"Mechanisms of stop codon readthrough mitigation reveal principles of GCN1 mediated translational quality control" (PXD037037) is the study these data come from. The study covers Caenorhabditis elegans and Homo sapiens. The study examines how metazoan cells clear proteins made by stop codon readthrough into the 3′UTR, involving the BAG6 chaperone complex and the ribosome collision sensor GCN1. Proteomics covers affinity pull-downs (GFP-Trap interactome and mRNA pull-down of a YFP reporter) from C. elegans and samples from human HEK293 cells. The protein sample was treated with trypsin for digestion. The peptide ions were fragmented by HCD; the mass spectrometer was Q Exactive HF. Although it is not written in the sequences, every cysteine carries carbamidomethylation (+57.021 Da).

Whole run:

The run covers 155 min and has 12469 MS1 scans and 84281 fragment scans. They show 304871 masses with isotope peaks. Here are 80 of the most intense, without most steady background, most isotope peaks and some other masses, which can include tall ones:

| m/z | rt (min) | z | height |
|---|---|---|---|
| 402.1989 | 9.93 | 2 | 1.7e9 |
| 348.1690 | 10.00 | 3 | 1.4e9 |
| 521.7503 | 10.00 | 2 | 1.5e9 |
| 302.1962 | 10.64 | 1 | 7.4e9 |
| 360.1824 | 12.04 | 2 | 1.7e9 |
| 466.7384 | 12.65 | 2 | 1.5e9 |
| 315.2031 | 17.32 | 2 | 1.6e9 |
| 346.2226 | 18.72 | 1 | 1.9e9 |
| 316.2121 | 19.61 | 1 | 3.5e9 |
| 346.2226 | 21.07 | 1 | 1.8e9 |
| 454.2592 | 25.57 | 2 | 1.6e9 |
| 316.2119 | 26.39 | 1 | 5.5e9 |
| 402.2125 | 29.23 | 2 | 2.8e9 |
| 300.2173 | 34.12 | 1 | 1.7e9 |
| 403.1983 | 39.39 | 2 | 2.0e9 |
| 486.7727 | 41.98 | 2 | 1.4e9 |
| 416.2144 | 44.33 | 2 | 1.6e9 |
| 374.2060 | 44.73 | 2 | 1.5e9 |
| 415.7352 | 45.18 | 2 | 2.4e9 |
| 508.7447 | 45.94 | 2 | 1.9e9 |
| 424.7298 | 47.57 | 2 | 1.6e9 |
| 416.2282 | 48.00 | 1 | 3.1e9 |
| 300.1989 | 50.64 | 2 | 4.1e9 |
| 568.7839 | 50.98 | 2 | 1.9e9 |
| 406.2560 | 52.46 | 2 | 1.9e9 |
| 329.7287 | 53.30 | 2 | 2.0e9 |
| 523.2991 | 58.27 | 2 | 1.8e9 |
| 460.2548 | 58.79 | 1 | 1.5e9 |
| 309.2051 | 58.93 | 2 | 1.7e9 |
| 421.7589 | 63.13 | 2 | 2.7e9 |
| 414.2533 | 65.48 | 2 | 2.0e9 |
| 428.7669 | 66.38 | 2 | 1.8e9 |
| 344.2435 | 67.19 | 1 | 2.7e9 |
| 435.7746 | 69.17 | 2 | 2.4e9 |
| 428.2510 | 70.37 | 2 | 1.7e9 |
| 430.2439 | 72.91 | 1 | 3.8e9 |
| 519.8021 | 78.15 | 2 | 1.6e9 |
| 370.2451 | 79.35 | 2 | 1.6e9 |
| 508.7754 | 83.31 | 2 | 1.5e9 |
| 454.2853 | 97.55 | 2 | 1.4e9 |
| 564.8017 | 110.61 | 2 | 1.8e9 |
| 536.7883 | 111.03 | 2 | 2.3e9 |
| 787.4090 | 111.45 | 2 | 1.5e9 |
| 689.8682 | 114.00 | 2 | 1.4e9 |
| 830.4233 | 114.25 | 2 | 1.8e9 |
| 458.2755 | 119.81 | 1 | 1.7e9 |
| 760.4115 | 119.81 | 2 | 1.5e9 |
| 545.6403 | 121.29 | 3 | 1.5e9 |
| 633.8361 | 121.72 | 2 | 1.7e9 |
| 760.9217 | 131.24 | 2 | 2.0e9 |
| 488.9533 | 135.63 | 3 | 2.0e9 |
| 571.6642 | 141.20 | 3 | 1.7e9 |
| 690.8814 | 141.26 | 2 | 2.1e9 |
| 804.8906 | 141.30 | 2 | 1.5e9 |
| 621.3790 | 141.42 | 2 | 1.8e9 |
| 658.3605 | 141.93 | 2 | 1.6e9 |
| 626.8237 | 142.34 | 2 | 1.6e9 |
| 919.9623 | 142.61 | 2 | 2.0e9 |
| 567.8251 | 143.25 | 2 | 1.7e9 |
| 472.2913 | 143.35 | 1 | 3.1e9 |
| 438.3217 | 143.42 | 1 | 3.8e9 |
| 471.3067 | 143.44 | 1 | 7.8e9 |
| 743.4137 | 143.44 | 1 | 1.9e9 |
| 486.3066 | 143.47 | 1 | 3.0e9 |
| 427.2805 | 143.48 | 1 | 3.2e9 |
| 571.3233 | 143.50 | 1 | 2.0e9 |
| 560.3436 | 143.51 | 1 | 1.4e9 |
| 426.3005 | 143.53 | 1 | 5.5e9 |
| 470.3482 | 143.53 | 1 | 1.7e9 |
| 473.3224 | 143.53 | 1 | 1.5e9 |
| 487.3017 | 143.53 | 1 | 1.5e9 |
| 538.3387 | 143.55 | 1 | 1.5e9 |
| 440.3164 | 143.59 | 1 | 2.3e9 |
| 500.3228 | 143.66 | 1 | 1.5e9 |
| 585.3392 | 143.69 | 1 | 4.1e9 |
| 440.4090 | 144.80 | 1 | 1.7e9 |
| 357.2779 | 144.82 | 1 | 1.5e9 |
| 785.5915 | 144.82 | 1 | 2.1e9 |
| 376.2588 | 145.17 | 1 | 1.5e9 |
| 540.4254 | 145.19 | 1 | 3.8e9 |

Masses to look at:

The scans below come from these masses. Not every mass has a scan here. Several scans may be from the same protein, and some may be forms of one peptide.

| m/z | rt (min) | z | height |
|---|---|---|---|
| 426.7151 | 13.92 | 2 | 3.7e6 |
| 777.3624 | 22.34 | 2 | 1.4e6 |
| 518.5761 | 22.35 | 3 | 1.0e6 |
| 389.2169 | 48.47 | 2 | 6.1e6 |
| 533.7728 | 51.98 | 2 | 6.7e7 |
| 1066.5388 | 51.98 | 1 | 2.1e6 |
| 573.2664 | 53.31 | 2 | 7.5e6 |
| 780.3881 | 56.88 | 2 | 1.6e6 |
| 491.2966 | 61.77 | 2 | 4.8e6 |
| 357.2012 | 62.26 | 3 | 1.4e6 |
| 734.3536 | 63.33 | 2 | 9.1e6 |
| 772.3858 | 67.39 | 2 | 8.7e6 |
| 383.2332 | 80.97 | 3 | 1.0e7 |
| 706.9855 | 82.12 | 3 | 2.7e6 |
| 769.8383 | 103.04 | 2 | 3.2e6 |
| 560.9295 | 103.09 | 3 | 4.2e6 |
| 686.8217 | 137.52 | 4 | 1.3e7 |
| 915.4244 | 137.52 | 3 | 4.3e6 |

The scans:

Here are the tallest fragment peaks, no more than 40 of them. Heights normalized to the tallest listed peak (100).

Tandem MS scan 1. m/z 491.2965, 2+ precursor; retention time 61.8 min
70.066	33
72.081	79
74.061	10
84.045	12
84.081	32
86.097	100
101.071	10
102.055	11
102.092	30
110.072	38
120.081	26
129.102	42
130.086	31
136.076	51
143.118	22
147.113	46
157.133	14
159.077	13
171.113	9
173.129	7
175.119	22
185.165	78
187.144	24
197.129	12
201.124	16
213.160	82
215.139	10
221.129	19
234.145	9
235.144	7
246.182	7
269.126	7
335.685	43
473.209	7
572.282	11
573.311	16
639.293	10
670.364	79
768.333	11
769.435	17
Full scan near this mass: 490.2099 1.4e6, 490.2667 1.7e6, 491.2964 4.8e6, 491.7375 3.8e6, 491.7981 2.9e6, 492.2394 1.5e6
Match: VIVPGNVGAR (prob. 90%)
Protein: sulfite oxidase (suox-1, Q9XTQ8)
Peak labels: 175.12 = y1 | 573.31 = y6 | 670.36 = y7 | 335.69 = y7++ | 769.44 = y8 | 213.16 = b2 | 185.17 = a2 | 197.13 = int(VP) | 269.13 = int(PGN) | 70.07 = Imm-P | 72.08 = Imm-V | 86.10 = Imm-L/I

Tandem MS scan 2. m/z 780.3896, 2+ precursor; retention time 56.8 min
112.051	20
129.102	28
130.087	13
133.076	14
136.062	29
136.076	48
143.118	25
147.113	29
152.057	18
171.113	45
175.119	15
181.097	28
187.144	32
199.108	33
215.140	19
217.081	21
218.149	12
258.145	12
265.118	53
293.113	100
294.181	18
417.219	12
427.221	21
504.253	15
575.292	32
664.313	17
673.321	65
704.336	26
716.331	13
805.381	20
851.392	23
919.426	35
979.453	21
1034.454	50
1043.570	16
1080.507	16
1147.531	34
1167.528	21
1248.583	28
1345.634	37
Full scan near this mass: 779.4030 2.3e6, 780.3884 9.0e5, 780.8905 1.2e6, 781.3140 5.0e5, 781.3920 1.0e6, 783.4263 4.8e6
Match: ITPTLDNTEASGANR (prob. 99%)
Protein: 5'-AMP-activated protein kinase catalytic subunit alpha-2 (aak-2, Q95ZQ4)
Peak labels: 175.12 = y1 | 417.22 = y4 | 504.25 = y5 | 575.29 = y6 | 704.34 = y7 | 805.38 = y8 | 919.43 = y9 | 1034.45 = y10 | 1147.53 = y11 | 1248.58 = y12 | 1345.63 = y13 | 673.32 = y13++ | 215.14 = b2 | 664.31 = y13-H2O++ | 294.18 = b3-H2O | 187.14 = a2 | 171.11 = int(TP-CO) | 181.10 = int(TP-H2O) | 199.11 = int(TP) | 427.22 = int(PTLD)
Looks chimeric with: YEVSTGAGASECISK/2 at m/z 779.86, with 147.11 = y1 | 293.11 = b2 | 851.39 = y8 | 979.45 = y10 | 1080.51 = y11 | 1167.53 = y12

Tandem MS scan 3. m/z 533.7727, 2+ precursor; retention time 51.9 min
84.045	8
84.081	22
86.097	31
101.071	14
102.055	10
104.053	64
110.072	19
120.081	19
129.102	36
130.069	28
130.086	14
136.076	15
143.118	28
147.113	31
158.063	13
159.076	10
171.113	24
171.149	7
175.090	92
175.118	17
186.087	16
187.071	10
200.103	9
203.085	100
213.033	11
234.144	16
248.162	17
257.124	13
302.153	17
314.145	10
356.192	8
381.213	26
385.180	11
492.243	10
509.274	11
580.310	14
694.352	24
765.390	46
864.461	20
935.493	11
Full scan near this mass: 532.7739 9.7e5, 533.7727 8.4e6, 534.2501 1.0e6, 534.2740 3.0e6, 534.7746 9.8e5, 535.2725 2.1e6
Match: MAVANAQFSK (prob. 99%)
Protein: Stress-associated endoplasmic reticulum protein (serp-1.2, Q8MXH3)
Peak labels: 147.11 = y1 | 234.14 = y2 | 381.21 = y3 | 509.27 = y4 | 580.31 = y5 | 694.35 = y6 | 765.39 = y7 | 864.46 = y8 | 935.49 = y9 | 203.09 = b2 | 302.15 = b3 | 129.10 = y1-H2O | 130.09 = y1-NH3 | 492.24 = y4-NH3 | 175.09 = a2 | 143.12 = int(AV-CO) | 171.11 = int(AV) | 186.09 = int(AN) | 200.10 = int(AQ) | 257.12 = int(ANA) | 314.15 = int(NAQ) | 356.19 = int(AVAN) | 84.05 = Imm-Q-NH3 | 84.08 = Imm-K-NH3 | 101.07 = Imm-Q | 104.05 = Imm-M | 120.08 = Imm-F

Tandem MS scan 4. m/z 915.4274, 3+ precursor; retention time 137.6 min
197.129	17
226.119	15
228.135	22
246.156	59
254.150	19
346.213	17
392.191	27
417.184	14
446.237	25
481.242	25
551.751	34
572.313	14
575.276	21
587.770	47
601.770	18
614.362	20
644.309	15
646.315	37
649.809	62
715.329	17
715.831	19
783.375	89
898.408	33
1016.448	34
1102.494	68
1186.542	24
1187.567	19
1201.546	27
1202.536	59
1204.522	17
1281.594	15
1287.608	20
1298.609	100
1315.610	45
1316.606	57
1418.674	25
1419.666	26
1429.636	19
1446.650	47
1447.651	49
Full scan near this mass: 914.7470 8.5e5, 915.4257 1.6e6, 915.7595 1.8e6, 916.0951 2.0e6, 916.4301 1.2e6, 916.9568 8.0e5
Match: LNQEEMRDWIMPVGFDHAEAEAR (prob. 99%)
Protein: Reticulocalbin-3 (calu-1, G5EBH7)
Peak labels: 246.16 = y2 | 446.24 = y4 | 575.28 = y5 | 646.32 = y6 | 783.38 = y7 | 392.19 = y7++ | 898.41 = y8 | 1102.49 = y10 | 551.75 = y10++ | 1201.55 = y11 | 1298.61 = y12 | 649.81 = y12++ | 1429.64 = y13 | 715.33 = y13++ | 228.14 = b2 | 1016.45 = b8 | 1202.54 = b9 | 601.77 = b9++ | 1315.61 = b10 | 1446.65 = b11 | 1281.59 = y12-NH3 | 1287.61 = a10 | 197.13 = int(PV) | 254.15 = int(PVG) | 715.83 = y13++ 13C | 1316.61 = b10 13C | 1447.65 = b11 13C

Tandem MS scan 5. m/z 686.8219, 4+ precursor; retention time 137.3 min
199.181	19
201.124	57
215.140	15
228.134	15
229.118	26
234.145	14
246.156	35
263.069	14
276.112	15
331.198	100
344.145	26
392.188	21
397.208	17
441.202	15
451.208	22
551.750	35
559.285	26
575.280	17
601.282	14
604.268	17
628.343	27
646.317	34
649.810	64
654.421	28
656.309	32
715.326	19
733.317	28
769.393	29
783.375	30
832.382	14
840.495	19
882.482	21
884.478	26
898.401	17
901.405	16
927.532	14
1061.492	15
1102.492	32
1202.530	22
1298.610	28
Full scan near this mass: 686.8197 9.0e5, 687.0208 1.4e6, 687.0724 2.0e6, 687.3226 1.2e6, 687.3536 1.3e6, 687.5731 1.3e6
Same neutral mass as scan 4, at another charge and at about the same time. Recurring here: that scan's y7, y7++, y8, y10, y10++, y12, y12++ and y13++.
Match: LNQEEMRDWIMPVGFDHAEAEAR (prob. 99%)
Protein: Reticulocalbin-3 (calu-1, G5EBH7)
Peak labels: 246.16 = y2 | 575.28 = y5 | 646.32 = y6 | 783.38 = y7 | 392.19 = y7++ | 898.40 = y8 | 1102.49 = y10 | 551.75 = y10++ | 601.28 = y11++ | 1298.61 = y12 | 649.81 = y12++ | 715.33 = y13++ | 228.13 = b2 | 451.21 = b7++ | 1202.53 = b9
Looks chimeric with: DLDM[+15.9949]LLMQSYK/2 at m/z 686.83, with 229.12 = b2 | 344.15 = b3 | 397.21 = y3 | 604.27 = b5 | 656.31 = y5 | 769.39 = y6 | 882.48 = y7

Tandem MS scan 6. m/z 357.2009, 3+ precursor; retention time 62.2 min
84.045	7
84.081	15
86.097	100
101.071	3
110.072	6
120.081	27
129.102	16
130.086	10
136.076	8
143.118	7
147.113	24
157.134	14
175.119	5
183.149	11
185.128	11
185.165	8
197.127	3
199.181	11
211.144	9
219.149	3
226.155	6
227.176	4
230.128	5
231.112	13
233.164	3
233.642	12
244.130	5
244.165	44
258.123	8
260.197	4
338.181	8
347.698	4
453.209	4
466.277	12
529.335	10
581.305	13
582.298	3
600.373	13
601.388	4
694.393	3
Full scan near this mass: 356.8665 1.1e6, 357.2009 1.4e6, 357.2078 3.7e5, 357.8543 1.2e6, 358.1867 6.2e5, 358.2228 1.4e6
Match: QFVIDYRK via the M+1 peak (prob. 95%)
Protein: Laminin-like protein lam-2 (lam-2, Q18823)
Peak labels: 147.11 = y1 | 466.28 = y3 | 233.64 = y3++ | 581.31 = y4 | 694.39 = y5 | 347.70 = y5++ | 129.10 = y1-H2O | 130.09 = y1-NH3 | 258.12 = b2-H2O | 101.07 = a1 | 84.05 = Imm-Q-NH3 | 84.08 = Imm-K-NH3 | 86.10 = Imm-L/I | 120.08 = Imm-F | 136.08 = Imm-Y

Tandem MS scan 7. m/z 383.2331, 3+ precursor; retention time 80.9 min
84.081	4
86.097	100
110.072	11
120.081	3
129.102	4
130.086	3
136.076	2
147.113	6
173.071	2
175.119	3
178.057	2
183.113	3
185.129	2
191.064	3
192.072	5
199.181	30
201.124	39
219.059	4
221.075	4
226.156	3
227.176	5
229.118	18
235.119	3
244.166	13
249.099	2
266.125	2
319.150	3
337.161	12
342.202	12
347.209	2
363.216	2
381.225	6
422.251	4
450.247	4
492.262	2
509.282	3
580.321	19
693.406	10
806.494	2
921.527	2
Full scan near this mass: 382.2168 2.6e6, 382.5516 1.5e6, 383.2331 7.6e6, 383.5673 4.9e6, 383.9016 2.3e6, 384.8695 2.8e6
Match: VEILRFDKK (prob. 55%) or none of these (prob. 45%)
Protein: Protein archease-like (arch-1, Q9TZN1), if the peptide is right
Peak labels: 147.11 = y1 | 693.41 = y5 | 347.21 = y5++ | 806.49 = y6 | 229.12 = b2 | 342.20 = b3 | 129.10 = y1-H2O | 130.09 = y1-NH3 | 201.12 = a2 | 199.18 = int(IL-CO) | 227.18 = int(IL) | 84.08 = Imm-K-NH3 | 86.10 = Imm-L/I | 120.08 = Imm-F

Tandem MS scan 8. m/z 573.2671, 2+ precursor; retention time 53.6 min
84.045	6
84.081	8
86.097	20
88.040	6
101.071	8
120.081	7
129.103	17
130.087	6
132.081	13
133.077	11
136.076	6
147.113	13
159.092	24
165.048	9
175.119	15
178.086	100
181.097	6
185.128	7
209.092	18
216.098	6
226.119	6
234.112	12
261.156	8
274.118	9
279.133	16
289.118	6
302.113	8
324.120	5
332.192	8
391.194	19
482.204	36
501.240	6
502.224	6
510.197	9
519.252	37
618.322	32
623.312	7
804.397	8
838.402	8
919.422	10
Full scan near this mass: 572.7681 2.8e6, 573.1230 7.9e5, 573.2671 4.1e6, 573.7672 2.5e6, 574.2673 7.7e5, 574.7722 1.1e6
Match: EPDWVQSER (prob. 99%)
Protein: Reticulocalbin-3 (calu-1, G5EBH7)
Peak labels: 175.12 = y1 | 391.19 = y3 | 519.25 = y4 | 618.32 = y5 | 804.40 = y6 | 919.42 = y7 | 501.24 = y4-H2O | 502.22 = y4-NH3 | 209.09 = b2-H2O | 324.12 = b3-H2O | 510.20 = b4-H2O | 84.05 = Imm-E-H2O | 88.04 = Imm-D | 101.07 = Imm-Q | 159.09 = Imm-W

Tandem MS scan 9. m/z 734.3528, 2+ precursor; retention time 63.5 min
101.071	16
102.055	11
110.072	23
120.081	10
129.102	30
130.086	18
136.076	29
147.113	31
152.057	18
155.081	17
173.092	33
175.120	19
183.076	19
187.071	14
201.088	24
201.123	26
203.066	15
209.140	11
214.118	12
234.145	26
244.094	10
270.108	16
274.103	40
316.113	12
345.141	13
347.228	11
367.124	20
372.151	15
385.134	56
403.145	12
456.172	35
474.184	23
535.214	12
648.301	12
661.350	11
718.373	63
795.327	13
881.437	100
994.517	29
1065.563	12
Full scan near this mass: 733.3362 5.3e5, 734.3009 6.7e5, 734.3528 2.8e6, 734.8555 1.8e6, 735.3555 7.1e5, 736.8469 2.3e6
Match: EASDAIYGGEQISK (prob. 99%)
Protein: Laminin-like protein lam-2 (lam-2, Q18823)
Peak labels: 147.11 = y1 | 234.15 = y2 | 347.23 = y3 | 661.35 = y6 | 718.37 = y7 | 881.44 = y8 | 994.52 = y9 | 1065.56 = y10 | 201.09 = b2 | 403.15 = b4 | 474.18 = b5 | 129.10 = y1-H2O | 130.09 = y1-NH3 | 183.08 = b2-H2O | 270.11 = b3-H2O | 385.13 = b4-H2O | 456.17 = b5-H2O | 102.06 = a1 | 173.09 = a2 | 187.07 = int(DA) | 201.12 = int(IS) | 203.07 = int(SD) | 244.09 = int(GGE) | 274.10 = int(ASD) | 345.14 = int(ASDA) | 372.15 = int(GGEQ) | 101.07 = Imm-Q | 136.08 = Imm-Y

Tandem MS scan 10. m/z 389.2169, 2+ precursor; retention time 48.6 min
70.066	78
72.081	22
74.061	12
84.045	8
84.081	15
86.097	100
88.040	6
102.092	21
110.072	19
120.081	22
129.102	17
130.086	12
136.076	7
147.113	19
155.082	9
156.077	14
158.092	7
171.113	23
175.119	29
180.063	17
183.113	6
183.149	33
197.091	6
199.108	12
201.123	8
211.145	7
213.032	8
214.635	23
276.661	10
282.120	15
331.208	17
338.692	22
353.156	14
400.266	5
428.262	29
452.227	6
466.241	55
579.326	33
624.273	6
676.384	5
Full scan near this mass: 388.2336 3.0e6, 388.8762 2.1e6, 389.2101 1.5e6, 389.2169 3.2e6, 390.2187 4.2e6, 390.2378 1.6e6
Match: no reliable match
Several fragments fit a peptide of similar m/z: SGHAVGDIPGVR/3 at m/z 388.88, with 175.12 = y1 | 282.12 = b3 | 331.21 = y3 | 353.16 = b4 | 428.26 = y4 | 452.23 = b5 | 624.27 = b7

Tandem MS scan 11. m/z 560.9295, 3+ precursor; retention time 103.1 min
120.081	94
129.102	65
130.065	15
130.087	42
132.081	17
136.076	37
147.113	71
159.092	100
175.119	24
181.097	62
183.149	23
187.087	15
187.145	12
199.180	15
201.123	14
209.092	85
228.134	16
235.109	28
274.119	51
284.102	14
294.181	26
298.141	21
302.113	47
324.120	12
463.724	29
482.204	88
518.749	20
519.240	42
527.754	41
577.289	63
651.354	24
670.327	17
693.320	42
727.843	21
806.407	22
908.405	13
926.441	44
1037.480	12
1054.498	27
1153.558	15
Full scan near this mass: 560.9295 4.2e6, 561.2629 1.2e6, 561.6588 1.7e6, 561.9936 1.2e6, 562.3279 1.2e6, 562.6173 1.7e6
Relative to scan 8, the neutral mass is about 535.25 Da heavier. Shifted by that mass: scan 8's y3 to 926.44 (y7 here), y4 to 1054.50 (y8 here), y5 to 1153.56 (y9 here).
Match: EPDWVQSEREMFK (prob. 99%)
Protein: Reticulocalbin-3 (calu-1, G5EBH7)
Peak labels: 147.11 = y1 | 294.18 = y2 | 926.44 = y7 | 463.72 = y7++ | 1054.50 = y8 | 527.75 = y8++ | 1153.56 = y9 | 577.29 = y9++ | 670.33 = y10++ | 727.84 = y11++ | 129.10 = y1-H2O | 130.09 = y1-NH3 | 1037.48 = y8-NH3 | 518.75 = y8-H2O++ | 519.24 = y8-NH3++ | 209.09 = b2-H2O | 324.12 = b3-H2O | 228.13 = int(VQ) | 274.12 = int(DW-CO) | 302.11 = int(DW) | 120.08 = Imm-F | 159.09 = Imm-W

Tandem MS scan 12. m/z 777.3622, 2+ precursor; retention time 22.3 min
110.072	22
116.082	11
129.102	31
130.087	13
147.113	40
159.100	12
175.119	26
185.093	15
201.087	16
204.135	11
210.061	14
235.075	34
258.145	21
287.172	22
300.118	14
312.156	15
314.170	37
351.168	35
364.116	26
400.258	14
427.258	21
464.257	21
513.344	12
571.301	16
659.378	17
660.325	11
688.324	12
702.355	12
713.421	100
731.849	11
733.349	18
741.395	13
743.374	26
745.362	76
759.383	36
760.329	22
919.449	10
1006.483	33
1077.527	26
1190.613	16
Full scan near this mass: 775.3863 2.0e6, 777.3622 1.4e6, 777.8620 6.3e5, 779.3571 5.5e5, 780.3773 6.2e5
Match: M[+15.9949]SELASGTREEAEK (prob. 90%)
Protein: Laminin-like protein lam-2 (lam-2, Q18823)
Peak labels: 147.11 = y1 | 919.45 = y8 | 1006.48 = y9 | 1077.53 = y10 | 1190.61 = y11 | 660.33 = y12++ | 235.08 = b2 | 364.12 = b3 | 129.10 = y1-H2O | 130.09 = y1-NH3 | 258.15 = y2-H2O | 743.37 = y6-H2O | 300.12 = b3-CH4SO | 745.36 = p-CH4SO++ | 314.17 = int(ELA)

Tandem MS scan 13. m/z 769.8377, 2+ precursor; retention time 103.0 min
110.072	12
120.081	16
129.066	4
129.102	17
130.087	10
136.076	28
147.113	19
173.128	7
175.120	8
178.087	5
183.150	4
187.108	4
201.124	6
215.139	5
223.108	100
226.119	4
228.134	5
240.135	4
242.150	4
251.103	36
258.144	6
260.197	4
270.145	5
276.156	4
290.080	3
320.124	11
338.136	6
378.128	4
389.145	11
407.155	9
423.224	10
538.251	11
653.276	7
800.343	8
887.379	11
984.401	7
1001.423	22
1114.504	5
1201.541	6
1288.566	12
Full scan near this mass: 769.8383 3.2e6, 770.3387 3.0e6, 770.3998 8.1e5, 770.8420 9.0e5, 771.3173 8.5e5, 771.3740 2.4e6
Match: SYSSINSFDDFEK (prob. 99%)
Protein: WSN domain-containing protein (CELE_K09F6.3, O16728)
Peak labels: 147.11 = y1 | 276.16 = y2 | 423.22 = y3 | 653.28 = y5 | 800.34 = y6 | 887.38 = y7 | 1114.50 = y9 | 1201.54 = y10 | 1288.57 = y11 | 251.10 = b2 | 338.14 = b3 | 538.25 = b5 | 1001.42 = b9 | 129.10 = y1-H2O | 130.09 = y1-NH3 | 258.14 = y2-H2O | 320.12 = b3-H2O | 407.16 = b4-H2O | 984.40 = b9-NH3 | 223.11 = a2 | 173.13 = int(SI-CO) | 201.12 = int(SI) | 228.13 = int(IN) | 378.13 = int(FDD) | 120.08 = Imm-F | 136.08 = Imm-Y

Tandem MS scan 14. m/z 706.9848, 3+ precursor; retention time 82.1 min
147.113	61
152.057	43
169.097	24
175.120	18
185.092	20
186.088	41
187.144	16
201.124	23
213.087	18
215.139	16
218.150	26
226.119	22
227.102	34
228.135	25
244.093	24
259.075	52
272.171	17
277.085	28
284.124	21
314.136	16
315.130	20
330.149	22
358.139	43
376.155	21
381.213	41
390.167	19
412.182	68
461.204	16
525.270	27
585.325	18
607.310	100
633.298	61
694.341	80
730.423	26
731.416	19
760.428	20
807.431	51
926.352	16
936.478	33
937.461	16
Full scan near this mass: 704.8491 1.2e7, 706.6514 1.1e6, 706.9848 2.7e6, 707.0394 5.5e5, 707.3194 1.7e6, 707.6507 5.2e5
Match: EM[+15.9949]VYGSADGAGQELSPEYAK via the M+1 peak (prob. 99%)
Protein: Reticulocalbin-3 (calu-1, G5EBH7)
Peak labels: 147.11 = y1 | 218.15 = y2 | 381.21 = y3 | 607.31 = y5 | 694.34 = y6 | 807.43 = y7 | 277.09 = b2 | 376.16 = b3 | 926.35 = b9 | 201.12 = y2-NH3 | 213.09 = b2-CH4SO | 259.08 = b2-H2O | 358.14 = b3-H2O | 185.09 = int(SP) | 186.09 = int(GQ) | 227.10 = int(PE) | 244.09 = int(ADG) | 314.14 = int(SPE) | 315.13 = int(GQE) | 390.17 = int(PEY) | 461.20 = int(PEYA)

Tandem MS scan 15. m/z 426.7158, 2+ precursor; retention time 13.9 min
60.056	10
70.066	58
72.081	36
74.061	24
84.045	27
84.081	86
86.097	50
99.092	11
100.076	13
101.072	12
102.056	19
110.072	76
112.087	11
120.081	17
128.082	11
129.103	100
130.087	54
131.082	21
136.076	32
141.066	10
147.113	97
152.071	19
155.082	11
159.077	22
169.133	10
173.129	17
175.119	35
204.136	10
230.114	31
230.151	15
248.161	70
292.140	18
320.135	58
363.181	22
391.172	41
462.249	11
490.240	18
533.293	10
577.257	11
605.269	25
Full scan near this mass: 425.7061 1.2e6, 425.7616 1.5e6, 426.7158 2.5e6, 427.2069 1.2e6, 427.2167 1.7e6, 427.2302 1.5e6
Match: [-17.0265]-QHAAVSEK (prob. 60%) or none of these (prob. 40%)
Protein: Sister chromatid cohesion protein PDS5 homolog B (PDS5B, Q9NTI5, Homo sapiens), if the peptide is right
Peak labels: 147.11 = y1 | 533.29 = y5 | 320.14 = b3 | 391.17 = b4 | 490.24 = b5 | 129.10 = y1-H2O | 130.09 = y1-NH3 | 84.05 = a1 | 292.14 = a3 | 462.25 = a5 | 72.08 = Imm-V | 84.08 = Imm-K-NH3 | 101.07 = Imm-Q | 102.06 = Imm-E | 110.07 = Imm-H

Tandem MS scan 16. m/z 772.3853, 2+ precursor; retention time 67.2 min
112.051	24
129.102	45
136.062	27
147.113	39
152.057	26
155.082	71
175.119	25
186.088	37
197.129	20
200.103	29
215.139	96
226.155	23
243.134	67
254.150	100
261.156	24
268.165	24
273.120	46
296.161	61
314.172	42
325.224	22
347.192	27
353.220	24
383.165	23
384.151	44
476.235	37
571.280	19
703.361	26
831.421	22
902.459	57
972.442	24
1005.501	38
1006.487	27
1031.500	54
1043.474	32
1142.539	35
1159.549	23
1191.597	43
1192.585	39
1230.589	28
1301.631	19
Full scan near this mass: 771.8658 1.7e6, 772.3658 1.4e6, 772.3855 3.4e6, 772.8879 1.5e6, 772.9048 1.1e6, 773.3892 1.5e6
Match: ELAAQEAQNIEAEK (prob. 99%)
Protein: WSN domain-containing protein (CELE_K09F6.3, O16728)
Peak labels: 147.11 = y1 | 347.19 = y3 | 476.24 = y4 | 703.36 = y6 | 831.42 = y7 | 902.46 = y8 | 1031.50 = y9 | 1159.55 = y10 | 1230.59 = y11 | 1301.63 = y12 | 243.13 = b2 | 314.17 = b3 | 129.10 = y1-H2O | 1142.54 = y10-NH3 | 571.28 = y10-H2O++ | 296.16 = b3-H2O | 215.14 = a2 | 200.10 = int(AQ)

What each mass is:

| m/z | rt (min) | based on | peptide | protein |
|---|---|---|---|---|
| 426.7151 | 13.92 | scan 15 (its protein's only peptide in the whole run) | [-17.0265]-QHAAVSEK (uncertain) | PDS5B, if the peptide is right (rests on one peptide) |
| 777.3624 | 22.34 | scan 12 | M[+15.9949]SELASGTREEAEK | lam-2 |
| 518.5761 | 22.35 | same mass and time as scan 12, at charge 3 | M[+15.9949]SELASGTREEAEK | lam-2 |
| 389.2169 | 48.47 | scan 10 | not assigned | - |
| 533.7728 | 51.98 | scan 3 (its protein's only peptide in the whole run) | MAVANAQFSK | serp-1.2 (rests on one peptide) |
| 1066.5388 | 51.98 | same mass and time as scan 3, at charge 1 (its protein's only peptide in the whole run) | MAVANAQFSK | serp-1.2 (rests on one peptide) |
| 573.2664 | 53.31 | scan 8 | EPDWVQSER | calu-1 |
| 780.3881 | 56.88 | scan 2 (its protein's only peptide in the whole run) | ITPTLDNTEASGANR | aak-2 (rests on one peptide) |
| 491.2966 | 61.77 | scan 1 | VIVPGNVGAR | suox-1 |
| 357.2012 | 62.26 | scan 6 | QFVIDYRK via the M+1 peak | lam-2 |
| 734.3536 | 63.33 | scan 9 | EASDAIYGGEQISK | lam-2 |
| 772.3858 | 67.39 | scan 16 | ELAAQEAQNIEAEK | WSN domain-containing protein (O16728) |
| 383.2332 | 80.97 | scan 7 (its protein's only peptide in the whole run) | VEILRFDKK (uncertain) | arch-1, if the peptide is right (rests on one peptide) |
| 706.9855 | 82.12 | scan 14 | EM[+15.9949]VYGSADGAGQELSPEYAK via the M+1 peak | calu-1 |
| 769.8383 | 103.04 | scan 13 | SYSSINSFDDFEK | WSN domain-containing protein (O16728) |
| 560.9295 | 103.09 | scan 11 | EPDWVQSEREMFK | calu-1 |
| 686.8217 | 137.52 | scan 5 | LNQEEMRDWIMPVGFDHAEAEAR | calu-1 |
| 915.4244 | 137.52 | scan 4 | LNQEEMRDWIMPVGFDHAEAEAR | calu-1 |

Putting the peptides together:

- Scans 4, 5, 8, 11 and 14: 4 peptides of Reticulocalbin-3 (calu-1, G5EBH7). These scans cover residues 125-144, 223-235 and 246-268 of its 314 residues.
- Scans 6, 9 and 12: 3 peptides of Laminin-like protein lam-2 (lam-2, Q18823). These scans cover residues 1195-1208, 1233-1246 and 1438-1445 of its 1633 residues.
- Scans 13 and 16: 2 peptides of WSN domain-containing protein (CELE_K09F6.3, O16728). These scans cover residues 235-247 and 898-911 of its 1391 residues.